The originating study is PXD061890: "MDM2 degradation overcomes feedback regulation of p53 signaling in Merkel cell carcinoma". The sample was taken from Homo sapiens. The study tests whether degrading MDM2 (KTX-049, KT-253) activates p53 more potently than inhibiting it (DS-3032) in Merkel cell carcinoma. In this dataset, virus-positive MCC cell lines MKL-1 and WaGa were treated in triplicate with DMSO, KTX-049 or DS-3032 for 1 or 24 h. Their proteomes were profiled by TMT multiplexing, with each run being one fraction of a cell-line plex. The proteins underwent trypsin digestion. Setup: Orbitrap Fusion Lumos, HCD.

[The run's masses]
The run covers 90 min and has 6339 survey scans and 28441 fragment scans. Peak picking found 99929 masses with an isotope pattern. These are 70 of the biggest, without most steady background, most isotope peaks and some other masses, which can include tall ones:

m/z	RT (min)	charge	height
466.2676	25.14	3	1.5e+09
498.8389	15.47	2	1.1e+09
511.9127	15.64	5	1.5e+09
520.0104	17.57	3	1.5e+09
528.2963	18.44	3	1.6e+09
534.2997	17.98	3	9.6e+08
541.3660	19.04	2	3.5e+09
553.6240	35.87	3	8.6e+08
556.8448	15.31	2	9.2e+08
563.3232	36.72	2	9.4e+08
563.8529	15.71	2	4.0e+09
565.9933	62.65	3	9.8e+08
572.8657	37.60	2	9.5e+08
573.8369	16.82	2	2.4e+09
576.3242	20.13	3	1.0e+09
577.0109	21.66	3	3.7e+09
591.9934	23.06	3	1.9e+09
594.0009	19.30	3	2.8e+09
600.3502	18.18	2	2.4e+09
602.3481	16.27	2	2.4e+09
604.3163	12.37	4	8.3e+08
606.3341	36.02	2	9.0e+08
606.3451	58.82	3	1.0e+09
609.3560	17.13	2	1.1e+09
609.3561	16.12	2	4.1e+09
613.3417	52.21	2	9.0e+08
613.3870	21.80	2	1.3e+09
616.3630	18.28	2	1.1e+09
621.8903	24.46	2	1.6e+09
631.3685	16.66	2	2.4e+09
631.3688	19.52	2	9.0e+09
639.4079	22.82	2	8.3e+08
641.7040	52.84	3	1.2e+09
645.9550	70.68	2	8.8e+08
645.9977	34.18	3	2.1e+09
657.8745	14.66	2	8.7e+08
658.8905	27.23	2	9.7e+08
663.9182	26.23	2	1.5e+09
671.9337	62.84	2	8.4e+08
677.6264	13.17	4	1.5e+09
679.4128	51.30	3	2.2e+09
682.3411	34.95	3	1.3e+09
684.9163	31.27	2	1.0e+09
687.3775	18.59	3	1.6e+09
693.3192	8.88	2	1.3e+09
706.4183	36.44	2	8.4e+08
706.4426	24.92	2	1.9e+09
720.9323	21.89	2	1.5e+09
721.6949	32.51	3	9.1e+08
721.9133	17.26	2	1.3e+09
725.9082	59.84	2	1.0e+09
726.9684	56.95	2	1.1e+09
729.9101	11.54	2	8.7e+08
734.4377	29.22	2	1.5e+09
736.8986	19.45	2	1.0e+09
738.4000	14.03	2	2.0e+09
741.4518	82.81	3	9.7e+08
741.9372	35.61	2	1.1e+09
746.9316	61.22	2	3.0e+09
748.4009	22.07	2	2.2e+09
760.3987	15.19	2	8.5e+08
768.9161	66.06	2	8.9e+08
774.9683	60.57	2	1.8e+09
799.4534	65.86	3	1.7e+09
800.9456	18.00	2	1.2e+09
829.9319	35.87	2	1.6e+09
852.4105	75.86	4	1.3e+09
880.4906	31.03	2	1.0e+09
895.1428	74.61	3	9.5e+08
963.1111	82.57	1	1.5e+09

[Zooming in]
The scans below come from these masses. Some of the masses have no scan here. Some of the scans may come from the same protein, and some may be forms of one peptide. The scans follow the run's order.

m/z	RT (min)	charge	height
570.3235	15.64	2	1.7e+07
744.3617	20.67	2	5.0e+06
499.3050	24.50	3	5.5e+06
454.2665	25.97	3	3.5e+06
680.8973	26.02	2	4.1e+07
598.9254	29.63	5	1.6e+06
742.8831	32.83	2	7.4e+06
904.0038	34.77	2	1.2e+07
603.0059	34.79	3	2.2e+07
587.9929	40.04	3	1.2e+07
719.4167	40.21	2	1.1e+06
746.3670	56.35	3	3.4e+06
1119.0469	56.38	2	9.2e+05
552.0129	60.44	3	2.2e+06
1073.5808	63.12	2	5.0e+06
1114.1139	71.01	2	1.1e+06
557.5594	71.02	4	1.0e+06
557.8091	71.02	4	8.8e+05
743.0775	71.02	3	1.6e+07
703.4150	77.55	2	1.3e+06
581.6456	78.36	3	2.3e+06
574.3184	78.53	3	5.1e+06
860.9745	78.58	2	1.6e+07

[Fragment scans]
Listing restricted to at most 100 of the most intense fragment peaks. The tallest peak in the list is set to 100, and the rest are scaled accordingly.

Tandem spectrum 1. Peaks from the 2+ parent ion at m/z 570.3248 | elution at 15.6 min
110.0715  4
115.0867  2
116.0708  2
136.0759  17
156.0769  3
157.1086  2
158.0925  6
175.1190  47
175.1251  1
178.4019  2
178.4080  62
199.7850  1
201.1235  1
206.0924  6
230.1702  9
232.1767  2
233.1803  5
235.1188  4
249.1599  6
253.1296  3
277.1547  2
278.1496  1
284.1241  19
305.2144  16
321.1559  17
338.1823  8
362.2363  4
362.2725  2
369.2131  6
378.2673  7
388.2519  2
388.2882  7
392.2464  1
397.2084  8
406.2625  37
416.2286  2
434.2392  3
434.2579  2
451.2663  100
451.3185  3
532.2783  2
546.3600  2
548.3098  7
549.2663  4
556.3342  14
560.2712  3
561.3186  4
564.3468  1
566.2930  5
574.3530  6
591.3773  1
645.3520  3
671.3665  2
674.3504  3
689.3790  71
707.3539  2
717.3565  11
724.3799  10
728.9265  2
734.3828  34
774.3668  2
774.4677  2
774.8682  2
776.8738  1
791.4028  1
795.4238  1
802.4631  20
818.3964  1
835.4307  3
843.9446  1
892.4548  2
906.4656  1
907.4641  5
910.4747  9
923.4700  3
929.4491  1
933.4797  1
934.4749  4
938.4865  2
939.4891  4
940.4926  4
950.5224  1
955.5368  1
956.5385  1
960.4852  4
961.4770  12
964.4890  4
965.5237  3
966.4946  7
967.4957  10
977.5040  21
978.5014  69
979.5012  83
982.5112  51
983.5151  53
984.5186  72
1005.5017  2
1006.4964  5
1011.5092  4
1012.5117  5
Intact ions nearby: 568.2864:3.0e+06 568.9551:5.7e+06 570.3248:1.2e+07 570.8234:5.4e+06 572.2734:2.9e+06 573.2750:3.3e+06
Assigned peaks:
imm. Y: 136.0759
y1-H2O: 157.1086
y1-NH3: 158.0925
y1: 175.1190
int(PAD): 284.1241
intact tag: 305.2144
y2-NH3: 321.1559
y2: 338.1823
a1: 378.2673
int(PADI): 397.2084
b1: 406.2625
y3-NH3: 434.2392
y3: 451.2663
a3: 546.3600
y4-NH3: 549.2663
int(PADIY): 560.2712
precursor-H2O^2+: 561.3186
y4: 566.2930
b3: 574.3530
b4-H2O: 671.3665
b4: 689.3790
y6-NH3: 717.3565
y6: 734.3828
a5: 774.4677
b5: 802.4631
b6: 965.5237
Best candidate: (tmtpro)-TPADIYR
Confidence: fairly high, 95%
From: Unconventional prefoldin RPB5 interactor 1 (URI1, O94763)

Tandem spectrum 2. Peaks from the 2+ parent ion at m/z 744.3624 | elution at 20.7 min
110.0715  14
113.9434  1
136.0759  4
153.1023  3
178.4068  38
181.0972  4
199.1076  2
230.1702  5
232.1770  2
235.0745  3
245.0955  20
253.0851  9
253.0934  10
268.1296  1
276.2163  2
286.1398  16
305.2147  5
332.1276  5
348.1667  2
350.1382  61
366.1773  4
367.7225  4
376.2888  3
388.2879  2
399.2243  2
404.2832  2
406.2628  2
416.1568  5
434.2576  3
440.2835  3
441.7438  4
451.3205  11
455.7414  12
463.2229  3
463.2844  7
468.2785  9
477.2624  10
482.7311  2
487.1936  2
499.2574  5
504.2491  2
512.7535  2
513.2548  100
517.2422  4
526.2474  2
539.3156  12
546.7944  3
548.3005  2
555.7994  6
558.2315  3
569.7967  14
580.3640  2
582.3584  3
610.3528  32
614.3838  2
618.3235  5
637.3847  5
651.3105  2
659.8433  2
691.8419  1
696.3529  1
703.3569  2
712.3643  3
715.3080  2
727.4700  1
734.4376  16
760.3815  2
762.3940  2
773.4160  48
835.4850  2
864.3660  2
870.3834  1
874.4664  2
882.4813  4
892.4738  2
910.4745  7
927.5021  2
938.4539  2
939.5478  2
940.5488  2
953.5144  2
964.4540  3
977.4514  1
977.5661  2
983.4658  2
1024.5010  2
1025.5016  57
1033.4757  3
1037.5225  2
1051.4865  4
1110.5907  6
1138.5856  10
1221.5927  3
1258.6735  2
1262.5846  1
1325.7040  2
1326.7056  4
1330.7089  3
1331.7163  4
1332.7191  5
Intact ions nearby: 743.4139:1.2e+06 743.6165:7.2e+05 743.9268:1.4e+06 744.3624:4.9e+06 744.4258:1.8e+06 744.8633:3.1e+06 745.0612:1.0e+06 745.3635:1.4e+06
Assigned peaks:
imm. H: 110.0715
imm. Y: 136.0759
y2-H2O: 235.0745
int(PM(ox)): 245.0955
y2: 253.0851
int(HD): 253.0934
y3-CH4SO: 286.1398
intact tag: 305.2147
y3-H2O: 332.1276
y3: 350.1382
int(HDL): 366.1773
y4-CH4SO: 399.2243
int(YHD): 416.1568
a1: 440.2835
b5^2+: 455.7414
y4: 463.2229
b1: 468.2785
int(AYHD): 487.1936
b6-H2O^2+: 504.2491
b6^2+: 513.2548
b2: 539.3156
b7^2+: 569.7967
a3: 582.3584
b3: 610.3528
b8^2+: 618.3235
y6-CH4SO: 651.3105
b9^2+: 691.8419
precursor-CH4SO^2+: 712.3643
y6: 715.3080
b4: 773.4160
a5: 882.4813
b5: 910.4745
b6: 1025.5016
a7: 1110.5907
b7: 1138.5856
Best candidate: (tmtpro)-YAAYHDLPM(ox)S
Confidence: high, 99%
From: Deoxyribose-phosphate aldolase (DERA, Q9Y315)

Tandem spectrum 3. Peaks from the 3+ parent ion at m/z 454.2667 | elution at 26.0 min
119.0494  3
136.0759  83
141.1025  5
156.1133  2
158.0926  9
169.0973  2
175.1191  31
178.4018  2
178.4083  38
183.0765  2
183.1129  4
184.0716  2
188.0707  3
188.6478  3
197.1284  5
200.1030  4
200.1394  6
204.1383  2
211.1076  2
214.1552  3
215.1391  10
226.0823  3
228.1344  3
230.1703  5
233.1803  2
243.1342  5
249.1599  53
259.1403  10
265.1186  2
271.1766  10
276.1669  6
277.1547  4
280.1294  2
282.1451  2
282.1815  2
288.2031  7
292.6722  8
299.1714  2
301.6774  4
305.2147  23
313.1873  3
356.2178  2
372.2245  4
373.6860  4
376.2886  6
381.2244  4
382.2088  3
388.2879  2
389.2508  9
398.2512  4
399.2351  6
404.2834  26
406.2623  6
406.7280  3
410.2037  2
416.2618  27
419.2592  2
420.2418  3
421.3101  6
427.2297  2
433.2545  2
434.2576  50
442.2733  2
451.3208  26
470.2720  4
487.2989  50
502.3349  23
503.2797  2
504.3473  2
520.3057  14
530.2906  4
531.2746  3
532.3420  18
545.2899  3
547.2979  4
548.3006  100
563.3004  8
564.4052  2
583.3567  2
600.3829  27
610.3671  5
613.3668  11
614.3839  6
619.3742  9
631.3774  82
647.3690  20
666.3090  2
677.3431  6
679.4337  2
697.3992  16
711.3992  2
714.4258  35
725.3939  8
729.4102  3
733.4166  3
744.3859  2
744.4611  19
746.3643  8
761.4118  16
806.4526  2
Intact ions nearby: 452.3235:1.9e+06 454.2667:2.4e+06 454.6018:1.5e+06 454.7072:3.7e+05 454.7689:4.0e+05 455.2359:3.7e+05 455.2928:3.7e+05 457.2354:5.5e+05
Assigned peaks:
y1-NH3: 158.0926
y1: 175.1191
int(AQ): 200.1030
int(NL-CO): 200.1394
int(NL): 228.1344
y2-NH3: 271.1766
y2: 288.2031
int(NLA): 299.1714
intact tag: 305.2147
int(LAQ): 313.1873
y3-H2O: 398.2512
y3-NH3: 399.2351
a1: 406.2623
y3: 416.2618
int(NLAQ): 427.2297
b1: 434.2576
y4-NH3: 470.2720
y4: 487.2989
a2: 520.3057
b2-H2O: 530.2906
b2-NH3: 531.2746
b2: 548.3006
y5-NH3: 583.3567
y5: 600.3829
a3: 619.3742
b3: 647.3690
y6-NH3: 697.3992
y6: 714.4258
a4: 733.4166
b4-NH3: 744.3859
b4: 761.4118
Best candidate: (tmtpro)-ENVNLAQIR
Confidence: high, 99%
From: Coatomer subunit delta (ARCN1, P48444)

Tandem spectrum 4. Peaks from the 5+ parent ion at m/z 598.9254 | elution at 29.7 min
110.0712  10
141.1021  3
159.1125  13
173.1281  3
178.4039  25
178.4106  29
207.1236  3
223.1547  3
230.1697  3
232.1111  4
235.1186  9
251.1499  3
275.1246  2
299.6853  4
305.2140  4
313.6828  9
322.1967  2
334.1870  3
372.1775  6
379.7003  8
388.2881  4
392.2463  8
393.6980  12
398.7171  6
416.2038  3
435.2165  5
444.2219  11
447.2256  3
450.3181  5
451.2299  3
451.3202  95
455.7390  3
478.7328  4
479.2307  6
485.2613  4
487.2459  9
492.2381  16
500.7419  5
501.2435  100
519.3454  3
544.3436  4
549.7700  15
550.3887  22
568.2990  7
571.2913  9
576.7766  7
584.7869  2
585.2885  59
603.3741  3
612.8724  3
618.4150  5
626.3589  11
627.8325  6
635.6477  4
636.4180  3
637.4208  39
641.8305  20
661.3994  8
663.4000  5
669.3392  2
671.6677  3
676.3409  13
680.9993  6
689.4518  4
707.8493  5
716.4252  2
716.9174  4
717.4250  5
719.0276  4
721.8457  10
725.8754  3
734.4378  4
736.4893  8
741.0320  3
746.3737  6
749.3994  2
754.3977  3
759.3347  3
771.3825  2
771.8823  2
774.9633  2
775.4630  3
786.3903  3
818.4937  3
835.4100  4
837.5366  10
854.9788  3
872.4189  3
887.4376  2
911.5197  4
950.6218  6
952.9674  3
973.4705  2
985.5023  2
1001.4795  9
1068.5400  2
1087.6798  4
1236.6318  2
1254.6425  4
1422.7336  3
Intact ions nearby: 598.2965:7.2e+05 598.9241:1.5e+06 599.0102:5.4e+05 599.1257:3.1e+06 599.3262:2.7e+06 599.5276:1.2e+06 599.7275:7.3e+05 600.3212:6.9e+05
Assigned peaks:
imm. H: 110.0712
int(PH-CO): 207.1236
int(HI-CO): 223.1547
int(PH): 235.1186
int(HI): 251.1499
int(HH): 275.1246
intact tag: 305.2140
b3^2+: 313.6828
int(PHH): 372.1775
b1: 392.2463
b4^2+: 393.6980
b5-H2O^2+: 435.2165
b5^2+: 444.2219
y1: 451.3202
int(PHHI): 485.2613
b6-H2O^2+: 492.2381
b6^2+: 501.2435
y7^2+: 544.3436
b7^2+: 549.7700
y2: 550.3887
b8-NH3^2+: 576.7766
b8^2+: 585.2885
y8^2+: 612.8724
b3: 626.3589
y3: 637.4208
b9^2+: 641.8305
y9^2+: 661.3994
int(PALC(cam)VQ): 669.3392
b15^3+: 680.9993
y10-H2O^2+: 716.4252
y10-NH3^2+: 716.9174
y10-NH3^2+ 13C: 717.4250
b10^2+: 721.8457
y4: 736.4893
b11^2+: 771.3825
b11^2+ 13C: 771.8823
y11^2+: 774.9633
y11^2+ 13C: 775.4630
b4: 786.3903
b12^2+: 835.4100
y5: 837.5366
y12^2+: 854.9788
b5: 887.4376
y13^2+: 911.5197
y6: 950.6218
b6: 1001.4795
b16-H2O^2+: 1068.5400
y7: 1087.6798
Best candidate: (tmtpro)-SPHC(cam)TNPALC(cam)VQPHHITVSVK(tmtpro)
Confidence: high, 99%
From: Nuclear factor 1 B-type (NFIB, O00712)

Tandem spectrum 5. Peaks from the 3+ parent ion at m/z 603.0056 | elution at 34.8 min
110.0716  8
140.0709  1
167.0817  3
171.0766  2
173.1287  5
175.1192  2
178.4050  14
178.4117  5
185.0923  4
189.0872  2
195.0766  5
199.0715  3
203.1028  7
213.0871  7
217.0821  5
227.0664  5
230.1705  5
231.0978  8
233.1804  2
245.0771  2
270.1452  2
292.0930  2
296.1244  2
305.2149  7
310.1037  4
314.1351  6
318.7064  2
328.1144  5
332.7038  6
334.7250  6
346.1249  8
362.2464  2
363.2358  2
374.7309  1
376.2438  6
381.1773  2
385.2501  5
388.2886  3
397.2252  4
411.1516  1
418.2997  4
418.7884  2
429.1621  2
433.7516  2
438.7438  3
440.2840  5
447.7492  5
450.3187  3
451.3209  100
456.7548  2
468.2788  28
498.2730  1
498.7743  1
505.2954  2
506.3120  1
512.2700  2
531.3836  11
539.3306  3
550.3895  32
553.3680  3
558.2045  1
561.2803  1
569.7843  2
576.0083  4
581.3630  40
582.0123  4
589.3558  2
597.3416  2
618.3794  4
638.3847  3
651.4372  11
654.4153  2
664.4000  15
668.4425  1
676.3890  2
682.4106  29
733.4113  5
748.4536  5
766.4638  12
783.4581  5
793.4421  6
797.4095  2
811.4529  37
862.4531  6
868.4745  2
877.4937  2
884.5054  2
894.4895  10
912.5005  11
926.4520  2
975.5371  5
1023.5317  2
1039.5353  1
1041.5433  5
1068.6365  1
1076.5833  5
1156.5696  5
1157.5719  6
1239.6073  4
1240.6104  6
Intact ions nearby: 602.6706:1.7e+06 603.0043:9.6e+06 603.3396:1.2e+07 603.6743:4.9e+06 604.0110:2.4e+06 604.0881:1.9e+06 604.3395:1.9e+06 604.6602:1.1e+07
Assigned peaks:
int(DT-CO): 189.0872
int(DT-H2O): 199.0715
int(TE-CO): 203.1028
int(TE-H2O): 213.0871
int(DT): 217.0821
int(ED-H2O): 227.0664
int(TE): 231.0978
int(ED): 245.0771
intact tag: 305.2149
int(TED-H2O): 328.1144
int(TED): 346.1249
y4-H2O^2+: 374.7309
a1: 440.2840
y1: 451.3209
b1: 468.2788
y2: 550.3895
a2: 553.3680
b2: 581.3630
y3: 651.4372
a3: 654.4153
b3-H2O: 664.4000
b3: 682.4106
y4-H2O: 748.4536
y4: 766.4638
a4: 783.4581
b4-H2O: 793.4421
b4: 811.4529
y5-H2O: 877.4937
a5: 884.5054
b5-H2O: 894.4895
b5: 912.5005
b6-H2O: 1023.5317
b6: 1041.5433
b7: 1156.5696
b7 13C: 1157.5719
b8-H2O: 1239.6073
b8-H2O 13C: 1240.6104
Best candidate: (tmtpro)-YLTETEDTVK(tmtpro)
Confidence: high, 99%
From: Dedicator of cytokinesis protein 10 (DOCK10, Q96BY6)

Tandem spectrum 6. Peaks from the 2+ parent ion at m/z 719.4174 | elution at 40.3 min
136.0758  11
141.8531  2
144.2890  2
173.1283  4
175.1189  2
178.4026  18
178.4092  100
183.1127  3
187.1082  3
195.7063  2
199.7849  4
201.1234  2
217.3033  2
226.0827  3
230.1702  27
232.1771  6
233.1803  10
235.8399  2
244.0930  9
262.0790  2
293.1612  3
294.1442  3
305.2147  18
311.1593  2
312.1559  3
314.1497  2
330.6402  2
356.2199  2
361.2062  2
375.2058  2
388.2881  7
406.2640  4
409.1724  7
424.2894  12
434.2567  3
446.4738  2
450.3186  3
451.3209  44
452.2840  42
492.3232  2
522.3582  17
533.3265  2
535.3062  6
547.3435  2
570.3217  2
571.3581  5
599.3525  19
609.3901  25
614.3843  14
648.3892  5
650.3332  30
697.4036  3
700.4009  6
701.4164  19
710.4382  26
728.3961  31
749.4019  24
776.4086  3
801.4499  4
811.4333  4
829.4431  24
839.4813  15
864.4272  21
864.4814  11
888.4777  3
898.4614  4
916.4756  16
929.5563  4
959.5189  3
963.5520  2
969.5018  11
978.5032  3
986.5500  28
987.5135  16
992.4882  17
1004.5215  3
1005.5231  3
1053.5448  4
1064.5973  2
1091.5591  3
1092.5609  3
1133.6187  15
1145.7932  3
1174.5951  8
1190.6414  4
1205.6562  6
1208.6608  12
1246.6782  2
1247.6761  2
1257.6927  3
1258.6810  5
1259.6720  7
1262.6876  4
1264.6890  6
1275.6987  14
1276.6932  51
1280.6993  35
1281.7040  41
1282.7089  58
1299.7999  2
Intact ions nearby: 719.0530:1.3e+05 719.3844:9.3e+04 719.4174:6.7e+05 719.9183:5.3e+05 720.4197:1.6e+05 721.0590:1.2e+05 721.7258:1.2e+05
Assigned peaks:
intact tag: 305.2147
a1: 424.2894
y1: 451.3209
b1: 452.2840
y2: 522.3582
a2: 571.3581
b2: 599.3525
y3: 609.3901
a3: 700.4009
y4: 710.4382
b3: 728.3961
a4: 801.4499
b4-H2O: 811.4333
b4: 829.4431
y5: 839.4813
a5: 888.4777
b5-H2O: 898.4614
b5: 916.4756
a6: 959.5189
b6-H2O: 969.5018
y6: 986.5500
b6: 987.5135
Best candidate: (tmtpro)-FFETSAK(tmtpro)
Confidence: high, 99%
From: Ras-related protein Rab-10 (RAB10, P61026) (or a close relative)

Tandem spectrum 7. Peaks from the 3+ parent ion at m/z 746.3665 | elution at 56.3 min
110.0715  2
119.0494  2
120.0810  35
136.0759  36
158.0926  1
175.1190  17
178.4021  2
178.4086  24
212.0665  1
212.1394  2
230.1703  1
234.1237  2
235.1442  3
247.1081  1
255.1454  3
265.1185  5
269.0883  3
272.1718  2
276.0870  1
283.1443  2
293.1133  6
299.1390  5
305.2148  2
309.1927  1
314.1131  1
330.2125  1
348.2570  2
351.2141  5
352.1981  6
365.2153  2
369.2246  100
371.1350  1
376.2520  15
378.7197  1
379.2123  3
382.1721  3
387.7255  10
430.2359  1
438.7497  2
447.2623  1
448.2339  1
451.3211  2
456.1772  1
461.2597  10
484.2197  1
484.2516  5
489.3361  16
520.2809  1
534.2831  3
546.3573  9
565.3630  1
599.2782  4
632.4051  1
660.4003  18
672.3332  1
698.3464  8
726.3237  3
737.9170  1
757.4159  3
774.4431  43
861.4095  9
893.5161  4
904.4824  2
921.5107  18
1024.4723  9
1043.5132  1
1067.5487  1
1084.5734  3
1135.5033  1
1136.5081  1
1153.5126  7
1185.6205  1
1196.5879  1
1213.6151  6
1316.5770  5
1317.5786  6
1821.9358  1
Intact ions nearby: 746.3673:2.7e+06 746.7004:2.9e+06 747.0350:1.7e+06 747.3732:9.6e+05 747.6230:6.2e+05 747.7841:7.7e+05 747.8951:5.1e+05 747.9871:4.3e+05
Assigned peaks:
imm. F: 120.0810
imm. Y: 136.0759
y1-NH3: 158.0926
y1: 175.1190
y2-NH3: 255.1454
int(YE-CO): 265.1185
y2: 272.1718
int(YE): 293.1133
intact tag: 305.2148
a1: 348.2570
y3-H2O: 351.2141
y3-NH3: 352.1981
y3: 369.2246
b1: 376.2520
int(YEY): 456.1772
y4: 484.2516
b2: 489.3361
b3: 546.3573
y5: 599.2782
a4: 632.4051
b4: 660.4003
y6: 698.3464
b5-NH3: 757.4159
b5: 774.4431
y7: 861.4095
a6: 893.5161
b6-NH3: 904.4824
b6: 921.5107
y8: 1024.4723
b7-NH3: 1067.5487
b7: 1084.5734
y9-H2O: 1135.5033
y9-H2O 13C: 1136.5081
y9: 1153.5126
a8: 1185.6205
b8-NH3: 1196.5879
b8: 1213.6151
y10: 1316.5770
y10 13C: 1317.5786
Best candidate: (tmtpro)-ALGNNFYEYYVDDPPR
Confidence: high, 99%
From: GTP cyclohydrolase 1 feedback regulatory protein (GCHFR, P30047)

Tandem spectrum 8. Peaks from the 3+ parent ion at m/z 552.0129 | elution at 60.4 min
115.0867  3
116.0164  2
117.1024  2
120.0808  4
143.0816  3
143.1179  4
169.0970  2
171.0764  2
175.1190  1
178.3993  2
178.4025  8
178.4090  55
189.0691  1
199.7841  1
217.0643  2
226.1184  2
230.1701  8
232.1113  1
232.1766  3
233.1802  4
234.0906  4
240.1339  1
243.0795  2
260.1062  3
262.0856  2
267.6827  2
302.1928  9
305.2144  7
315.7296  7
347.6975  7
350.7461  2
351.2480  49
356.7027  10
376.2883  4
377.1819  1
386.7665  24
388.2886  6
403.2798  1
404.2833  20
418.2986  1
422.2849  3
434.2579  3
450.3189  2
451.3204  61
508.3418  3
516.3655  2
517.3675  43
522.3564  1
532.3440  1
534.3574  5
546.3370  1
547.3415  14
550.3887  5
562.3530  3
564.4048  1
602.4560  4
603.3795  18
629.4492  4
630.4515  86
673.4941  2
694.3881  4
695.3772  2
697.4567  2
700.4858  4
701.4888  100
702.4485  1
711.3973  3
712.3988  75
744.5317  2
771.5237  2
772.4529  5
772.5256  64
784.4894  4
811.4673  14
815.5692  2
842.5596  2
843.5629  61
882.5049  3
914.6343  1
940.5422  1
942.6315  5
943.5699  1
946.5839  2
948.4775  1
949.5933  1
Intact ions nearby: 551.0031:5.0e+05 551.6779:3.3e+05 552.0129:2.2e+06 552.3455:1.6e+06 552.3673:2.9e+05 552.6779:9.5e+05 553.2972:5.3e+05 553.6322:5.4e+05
Assigned peaks:
int(AA-CO): 115.0867
int(AA): 143.0816
int(VC(cam)-CO): 232.1113
int(C(cam)T-CO): 234.0906
int(VC(cam)): 260.1062
int(C(cam)T): 262.0856
y2-H2O^2+: 267.6827
intact tag: 305.2144
y3-H2O^2+: 347.6975
y3^2+: 356.7027
a1: 376.2883
b1: 404.2833
y1: 451.3204
b2: 517.3675
y2-H2O: 534.3574
precursor-NH3^3+: 546.3370
a3: 602.4560
b3: 630.4515
a4: 673.4941
y3-H2O: 694.3881
y3-NH3: 695.3772
b4: 701.4888
y3: 712.3988
a5: 744.5317
b5: 772.5256
y4: 811.4673
a6: 815.5692
b6: 843.5629
y5: 882.5049
a7: 914.6343
b7: 942.6315
Best candidate: (tmtpro)-VLLAAAVC(cam)TK(tmtpro)
Confidence: high, 99%
From: Coatomer subunit delta (ARCN1, P48444)

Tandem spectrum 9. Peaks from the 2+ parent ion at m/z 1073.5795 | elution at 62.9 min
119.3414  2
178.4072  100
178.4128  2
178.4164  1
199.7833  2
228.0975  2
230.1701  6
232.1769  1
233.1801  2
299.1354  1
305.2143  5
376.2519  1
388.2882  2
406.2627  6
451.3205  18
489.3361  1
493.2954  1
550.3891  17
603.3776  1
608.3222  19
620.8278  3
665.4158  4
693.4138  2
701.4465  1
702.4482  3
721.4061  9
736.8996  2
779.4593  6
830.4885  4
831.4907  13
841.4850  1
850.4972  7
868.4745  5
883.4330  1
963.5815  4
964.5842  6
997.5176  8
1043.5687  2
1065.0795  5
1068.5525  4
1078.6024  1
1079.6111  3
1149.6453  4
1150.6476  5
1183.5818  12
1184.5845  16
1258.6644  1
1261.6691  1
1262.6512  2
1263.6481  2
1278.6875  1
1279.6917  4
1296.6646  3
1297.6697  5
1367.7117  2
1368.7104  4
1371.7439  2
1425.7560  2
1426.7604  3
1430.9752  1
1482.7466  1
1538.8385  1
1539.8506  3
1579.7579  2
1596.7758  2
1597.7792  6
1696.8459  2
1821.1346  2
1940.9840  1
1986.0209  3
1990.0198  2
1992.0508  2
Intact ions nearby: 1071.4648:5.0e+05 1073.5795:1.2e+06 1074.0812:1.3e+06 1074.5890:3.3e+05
Assigned peaks:
intact tag: 305.2143
b1: 406.2627
y1: 451.3205
b2: 493.2954
y2: 550.3891
b3: 608.3222
y3: 665.4158
a4: 693.4138
b4: 721.4061
y4: 779.4593
y5: 850.4972
b5: 868.4745
y6: 963.5815
b6: 997.5176
b7: 1068.5525
y7: 1078.6024
y8: 1149.6453
y8 13C: 1150.6476
b8: 1183.5818
b8 13C: 1184.5845
y9-NH3: 1261.6691
y9: 1278.6875
b9: 1296.6646
b9 13C: 1297.6697
b10: 1367.7117
b10 13C: 1368.7104
y10: 1425.7560
y11: 1538.8385
b12-NH3: 1579.7579
b12: 1596.7758
Best candidate: (tmtpro)-TSDIFEADIANDVK(tmtpro)
Confidence: high, 99%
From: Unconventional prefoldin RPB5 interactor 1 (URI1, O94763)

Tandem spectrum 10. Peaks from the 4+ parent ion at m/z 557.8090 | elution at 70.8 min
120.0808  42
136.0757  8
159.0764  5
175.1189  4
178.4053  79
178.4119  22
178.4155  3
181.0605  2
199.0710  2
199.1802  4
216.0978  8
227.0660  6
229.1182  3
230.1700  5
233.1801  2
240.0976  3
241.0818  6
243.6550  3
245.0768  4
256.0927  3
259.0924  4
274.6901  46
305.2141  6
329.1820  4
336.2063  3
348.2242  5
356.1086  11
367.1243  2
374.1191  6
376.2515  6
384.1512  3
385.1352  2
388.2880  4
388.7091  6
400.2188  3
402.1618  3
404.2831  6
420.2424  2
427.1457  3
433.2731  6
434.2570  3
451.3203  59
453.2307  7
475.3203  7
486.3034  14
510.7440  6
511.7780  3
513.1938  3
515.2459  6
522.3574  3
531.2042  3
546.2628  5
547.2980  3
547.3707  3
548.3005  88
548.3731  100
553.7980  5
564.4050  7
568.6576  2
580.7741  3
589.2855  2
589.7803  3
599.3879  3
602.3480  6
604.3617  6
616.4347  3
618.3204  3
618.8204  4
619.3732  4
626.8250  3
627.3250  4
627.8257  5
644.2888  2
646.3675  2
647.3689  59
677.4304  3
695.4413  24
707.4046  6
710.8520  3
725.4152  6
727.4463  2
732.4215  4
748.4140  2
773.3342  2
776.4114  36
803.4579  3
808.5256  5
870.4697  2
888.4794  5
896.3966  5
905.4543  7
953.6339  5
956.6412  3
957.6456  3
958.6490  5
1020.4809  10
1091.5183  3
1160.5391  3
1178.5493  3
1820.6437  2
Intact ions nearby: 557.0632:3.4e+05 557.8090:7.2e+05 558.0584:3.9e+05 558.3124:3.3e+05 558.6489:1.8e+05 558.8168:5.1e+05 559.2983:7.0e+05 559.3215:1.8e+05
Assigned peaks:
imm. F: 120.0808
int(AS): 159.0764
int(SQ): 216.0978
int(ED-H2O): 227.0660
int(VE): 229.1182
int(EE-H2O): 241.0818
int(ED): 245.0768
int(EE): 259.0924
y2^2+: 274.6901
intact tag: 305.2141
int(SQL): 329.1820
y3^2+: 348.2242
int(EED-H2O): 356.1086
int(EED): 374.1191
b1: 376.2515
int(ASQL): 400.2188
int(DASQ): 402.1618
b2: 433.2731
y1: 451.3203
b3: 548.3005
y2: 548.3731
a4: 619.3732
b4: 647.3689
y3-H2O: 677.4304
y3: 695.4413
a5: 748.4140
b5: 776.4114
y4: 808.5256
b6: 905.4543
b7: 1020.4809
b8: 1091.5183
b9-H2O: 1160.5391
b9: 1178.5493
Best candidate: (tmtpro)-AGDVEEDASQLIFPK(tmtpro) as its M+1 isotope
Confidence: high, 99%
From: DNA-directed RNA polymerase II subunit RPB4 (POLR2D, O15514)

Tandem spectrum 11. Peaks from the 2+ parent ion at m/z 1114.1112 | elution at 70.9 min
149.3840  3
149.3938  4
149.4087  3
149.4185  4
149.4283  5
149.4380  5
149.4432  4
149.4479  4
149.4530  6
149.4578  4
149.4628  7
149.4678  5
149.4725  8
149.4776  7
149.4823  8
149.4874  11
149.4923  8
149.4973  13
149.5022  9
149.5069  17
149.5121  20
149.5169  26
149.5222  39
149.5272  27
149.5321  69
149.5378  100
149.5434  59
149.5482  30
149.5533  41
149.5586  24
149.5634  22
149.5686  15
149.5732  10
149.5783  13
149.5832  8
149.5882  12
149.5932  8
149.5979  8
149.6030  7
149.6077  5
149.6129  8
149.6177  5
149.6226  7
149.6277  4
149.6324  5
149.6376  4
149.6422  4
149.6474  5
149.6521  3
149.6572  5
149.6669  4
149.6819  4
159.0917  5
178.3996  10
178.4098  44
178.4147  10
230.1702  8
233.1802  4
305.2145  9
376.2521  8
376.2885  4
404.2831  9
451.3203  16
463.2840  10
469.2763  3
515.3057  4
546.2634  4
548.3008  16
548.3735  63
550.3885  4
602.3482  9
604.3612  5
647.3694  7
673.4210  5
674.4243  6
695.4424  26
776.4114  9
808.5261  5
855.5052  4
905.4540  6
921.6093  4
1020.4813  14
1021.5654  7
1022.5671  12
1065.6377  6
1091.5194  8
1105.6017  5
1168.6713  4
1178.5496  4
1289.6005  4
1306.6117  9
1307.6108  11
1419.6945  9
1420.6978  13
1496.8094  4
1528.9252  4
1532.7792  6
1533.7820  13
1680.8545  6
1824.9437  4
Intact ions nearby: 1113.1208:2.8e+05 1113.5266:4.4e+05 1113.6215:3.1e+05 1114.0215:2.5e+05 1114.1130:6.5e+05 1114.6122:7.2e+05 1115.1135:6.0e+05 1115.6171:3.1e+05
Assigned peaks:
intact tag: 305.2145
b1: 376.2521
y1: 451.3203
b3: 548.3008
y2: 548.3735
b4: 647.3694
y3: 695.4424
b5: 776.4114
y4: 808.5261
b6: 905.4540
y5: 921.6093
b7: 1020.4813
b8: 1091.5194
precursor-NH3^2+: 1105.6017
b9: 1178.5496
b10: 1306.6117
b10 13C: 1307.6108
b11: 1419.6945
b11 13C: 1420.6978
b12: 1532.7792
Best candidate: (tmtpro)-AGDVEEDASQLIFPK(tmtpro)
Confidence: high, 99%
From: DNA-directed RNA polymerase II subunit RPB4 (POLR2D, O15514)

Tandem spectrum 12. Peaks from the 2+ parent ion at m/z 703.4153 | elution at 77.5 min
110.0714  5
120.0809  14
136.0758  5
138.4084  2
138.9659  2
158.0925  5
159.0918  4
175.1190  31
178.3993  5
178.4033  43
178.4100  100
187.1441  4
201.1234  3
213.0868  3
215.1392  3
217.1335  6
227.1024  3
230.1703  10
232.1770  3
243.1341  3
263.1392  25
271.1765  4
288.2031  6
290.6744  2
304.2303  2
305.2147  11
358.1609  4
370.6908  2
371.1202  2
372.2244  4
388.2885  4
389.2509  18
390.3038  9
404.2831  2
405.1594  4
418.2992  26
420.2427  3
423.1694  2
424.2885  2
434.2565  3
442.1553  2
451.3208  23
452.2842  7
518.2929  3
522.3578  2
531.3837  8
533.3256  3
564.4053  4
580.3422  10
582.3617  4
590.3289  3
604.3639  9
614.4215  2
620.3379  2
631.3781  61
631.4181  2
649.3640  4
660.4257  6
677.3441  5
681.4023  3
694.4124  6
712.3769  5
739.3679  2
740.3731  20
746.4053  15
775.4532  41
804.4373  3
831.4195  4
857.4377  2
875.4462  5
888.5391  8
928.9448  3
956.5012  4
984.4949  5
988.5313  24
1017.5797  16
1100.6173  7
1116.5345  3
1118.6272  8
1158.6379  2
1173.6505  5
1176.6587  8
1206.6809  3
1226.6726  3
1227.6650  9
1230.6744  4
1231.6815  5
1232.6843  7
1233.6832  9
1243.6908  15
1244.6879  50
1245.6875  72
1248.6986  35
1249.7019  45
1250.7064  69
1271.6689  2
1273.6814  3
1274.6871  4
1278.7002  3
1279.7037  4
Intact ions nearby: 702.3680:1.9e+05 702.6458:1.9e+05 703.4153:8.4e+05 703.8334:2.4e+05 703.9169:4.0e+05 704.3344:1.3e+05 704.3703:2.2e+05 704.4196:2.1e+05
Assigned peaks:
y1-NH3: 158.0925
y1: 175.1190
y2-NH3: 271.1765
y2: 288.2031
intact tag: 305.2147
int(LED): 358.1609
y3-NH3: 372.2244
y3: 389.2509
a1: 390.3038
b1: 418.2992
y4: 518.2929
b2: 531.3837
y5: 631.3781
b3: 660.4257
precursor-H2O^2+: 694.4124
y6: 746.4053
b4: 775.4532
y7-H2O: 857.4377
y7: 875.4462
b5: 888.5391
y8: 988.5313
b6: 1017.5797
b7-H2O: 1100.6173
b7: 1118.6272
Best candidate: (tmtpro)-ILEDLETLR
Confidence: high, 99%
From: Coatomer subunit delta (ARCN1, P48444)

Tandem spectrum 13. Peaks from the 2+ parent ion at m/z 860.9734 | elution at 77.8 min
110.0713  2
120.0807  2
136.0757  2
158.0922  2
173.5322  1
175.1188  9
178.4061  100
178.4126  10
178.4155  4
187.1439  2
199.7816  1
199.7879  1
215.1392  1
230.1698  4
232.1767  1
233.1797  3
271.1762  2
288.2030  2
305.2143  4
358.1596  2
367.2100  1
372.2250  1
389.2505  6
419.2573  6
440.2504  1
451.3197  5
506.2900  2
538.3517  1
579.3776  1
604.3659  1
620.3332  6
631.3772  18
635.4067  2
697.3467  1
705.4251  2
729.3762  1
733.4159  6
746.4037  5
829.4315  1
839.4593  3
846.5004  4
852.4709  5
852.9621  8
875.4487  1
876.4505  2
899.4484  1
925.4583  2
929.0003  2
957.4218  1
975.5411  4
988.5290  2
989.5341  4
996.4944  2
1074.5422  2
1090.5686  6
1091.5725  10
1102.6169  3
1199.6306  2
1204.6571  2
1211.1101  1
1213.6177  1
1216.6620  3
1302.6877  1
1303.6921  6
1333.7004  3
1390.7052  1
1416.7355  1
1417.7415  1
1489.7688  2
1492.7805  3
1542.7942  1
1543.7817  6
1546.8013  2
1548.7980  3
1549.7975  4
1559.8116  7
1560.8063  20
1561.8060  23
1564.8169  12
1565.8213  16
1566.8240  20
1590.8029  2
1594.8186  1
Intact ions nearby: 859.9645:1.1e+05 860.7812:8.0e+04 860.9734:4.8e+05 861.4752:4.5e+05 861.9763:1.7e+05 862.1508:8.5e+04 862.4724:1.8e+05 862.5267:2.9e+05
Against scan 12, this peptide measures about 315.12 Da heavier. Shared peaks include that scan's y1, y2, y3, y5, y6, y7 and y8. Shifted by that mass: that scan's b1 to 733.4159 (b4 here), b2 to 846.5004 (b5 here), b3 to 975.5411 (b6 here), b4 to 1090.5686 (b7 here).
Assigned peaks:
y1-NH3: 158.0922
y1: 175.1188
y2-NH3: 271.1762
y2: 288.2030
intact tag: 305.2143
int(LED): 358.1596
y3-NH3: 372.2250
y3: 389.2505
b1: 419.2573
b2: 506.2900
b3: 620.3332
y5: 631.3772
a4: 705.4251
y6-NH3: 729.3762
b4: 733.4159
y6: 746.4037
b5: 846.5004
y7: 875.4487
b6: 975.5411
y8: 988.5290
b7: 1090.5686
y11: 1302.6877
Best candidate: (tmtpro)-NSNILEDLETLR
Confidence: high, 99%
From: Coatomer subunit delta (ARCN1, P48444)

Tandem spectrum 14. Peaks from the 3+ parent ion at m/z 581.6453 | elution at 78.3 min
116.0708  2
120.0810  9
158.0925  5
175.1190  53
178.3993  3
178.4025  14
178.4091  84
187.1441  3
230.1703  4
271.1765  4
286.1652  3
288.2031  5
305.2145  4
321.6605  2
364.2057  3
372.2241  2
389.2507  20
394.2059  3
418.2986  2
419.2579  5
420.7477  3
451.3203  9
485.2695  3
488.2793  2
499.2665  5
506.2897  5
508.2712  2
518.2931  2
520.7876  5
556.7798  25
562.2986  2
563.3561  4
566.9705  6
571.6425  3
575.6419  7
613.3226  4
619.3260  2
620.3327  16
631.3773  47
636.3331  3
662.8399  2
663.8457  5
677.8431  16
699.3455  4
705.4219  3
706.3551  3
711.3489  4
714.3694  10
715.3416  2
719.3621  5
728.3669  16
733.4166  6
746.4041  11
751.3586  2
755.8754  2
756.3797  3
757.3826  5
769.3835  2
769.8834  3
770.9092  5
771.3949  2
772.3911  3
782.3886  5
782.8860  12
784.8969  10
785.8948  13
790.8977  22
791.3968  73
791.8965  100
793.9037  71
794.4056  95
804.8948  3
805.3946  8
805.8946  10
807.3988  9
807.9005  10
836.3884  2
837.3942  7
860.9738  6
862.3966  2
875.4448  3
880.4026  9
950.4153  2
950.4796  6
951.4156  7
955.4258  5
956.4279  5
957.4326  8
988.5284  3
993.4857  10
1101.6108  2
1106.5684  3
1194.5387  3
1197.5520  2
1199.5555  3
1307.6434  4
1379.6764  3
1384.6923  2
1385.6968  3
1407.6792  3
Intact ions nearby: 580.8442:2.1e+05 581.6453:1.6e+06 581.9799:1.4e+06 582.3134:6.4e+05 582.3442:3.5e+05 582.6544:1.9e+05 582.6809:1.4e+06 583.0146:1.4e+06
Relative to scan 13, the neutral mass is about 21.98 Da heavier. The peaks in common include scan 13's b2, b3, b4, y1, y2, y3, y5 and y6.
Assigned peaks:
y1-NH3: 158.0925
y1: 175.1190
y2-NH3: 271.1765
y2: 288.2031
intact tag: 305.2145
y3-NH3: 372.2241
y3: 389.2507
b1: 419.2579
b2-H2O: 488.2793
b2: 506.2897
y4: 518.2931
y9^2+: 562.2986
precursor-H2O^3+: 575.6419
y10^2+: 619.3260
b3: 620.3327
y5: 631.3773
y11^2+: 662.8399
a4: 705.4219
b4: 733.4166
y6: 746.4041
y7-NH3: 880.4026
y8-NH3: 993.4857
y9-NH3: 1106.5684
y11-NH3: 1307.6434
Best candidate: (tmtpro)-NSNILEDLETLR plus a sodium ion in place of a proton (+21.982 Da), site not determined
Confidence: fairly high, 90%
From: Coatomer subunit delta (ARCN1, P48444)

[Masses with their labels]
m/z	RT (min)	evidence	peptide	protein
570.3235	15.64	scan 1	(tmtpro)-TPADIYR	URI1
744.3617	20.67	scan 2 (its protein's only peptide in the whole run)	(tmtpro)-YAAYHDLPM(ox)S	DERA (rests on one peptide)
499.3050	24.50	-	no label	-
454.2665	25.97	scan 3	(tmtpro)-ENVNLAQIR	ARCN1
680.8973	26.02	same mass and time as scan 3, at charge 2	(tmtpro)-ENVNLAQIR	ARCN1
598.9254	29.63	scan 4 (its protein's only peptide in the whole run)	(tmtpro)-SPHC(cam)TNPALC(cam)VQPHHITVSVK(tmtpro)	NFIB (rests on one peptide)
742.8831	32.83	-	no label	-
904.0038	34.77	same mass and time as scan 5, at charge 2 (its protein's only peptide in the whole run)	(tmtpro)-YLTETEDTVK(tmtpro)	DOCK10 (rests on one peptide)
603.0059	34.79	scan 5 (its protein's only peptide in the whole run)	(tmtpro)-YLTETEDTVK(tmtpro)	DOCK10 (rests on one peptide)
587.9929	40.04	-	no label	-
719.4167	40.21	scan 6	(tmtpro)-FFETSAK(tmtpro)	RAB10 (or a close relative)
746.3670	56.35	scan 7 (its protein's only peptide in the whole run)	(tmtpro)-ALGNNFYEYYVDDPPR	GCHFR (rests on one peptide)
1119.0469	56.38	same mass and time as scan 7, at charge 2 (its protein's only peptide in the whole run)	(tmtpro)-ALGNNFYEYYVDDPPR	GCHFR (rests on one peptide)
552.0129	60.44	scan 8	(tmtpro)-VLLAAAVC(cam)TK(tmtpro)	ARCN1
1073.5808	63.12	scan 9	(tmtpro)-TSDIFEADIANDVK(tmtpro)	URI1
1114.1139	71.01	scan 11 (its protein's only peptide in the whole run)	(tmtpro)-AGDVEEDASQLIFPK(tmtpro)	POLR2D (rests on one peptide)
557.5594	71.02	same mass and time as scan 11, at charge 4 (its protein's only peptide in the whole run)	(tmtpro)-AGDVEEDASQLIFPK(tmtpro)	POLR2D (rests on one peptide)
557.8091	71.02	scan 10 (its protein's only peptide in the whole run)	(tmtpro)-AGDVEEDASQLIFPK(tmtpro) as its M+1 isotope	POLR2D (rests on one peptide)
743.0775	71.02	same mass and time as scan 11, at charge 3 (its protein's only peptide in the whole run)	(tmtpro)-AGDVEEDASQLIFPK(tmtpro)	POLR2D (rests on one peptide)
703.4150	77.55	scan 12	(tmtpro)-ILEDLETLR	ARCN1
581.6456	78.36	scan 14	(tmtpro)-NSNILEDLETLR, carrying a sodium ion in place of a proton (+21.982 Da) at an undetermined site	ARCN1
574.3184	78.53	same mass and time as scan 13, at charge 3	(tmtpro)-NSNILEDLETLR	ARCN1
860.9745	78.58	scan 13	(tmtpro)-NSNILEDLETLR	ARCN1

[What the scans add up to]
- Scans 1 and 9: 2 peptides of Unconventional prefoldin RPB5 interactor 1 (URI1, O94763). These scans cover residues 187-200 and 387-393 of its 535 residues.
- Scans 3, 8, 12, 13 and 14: 4 peptides of Coatomer subunit delta (ARCN1, P48444). These scans cover residues 2-11, 73-84 and 123-131 of its 511 residues.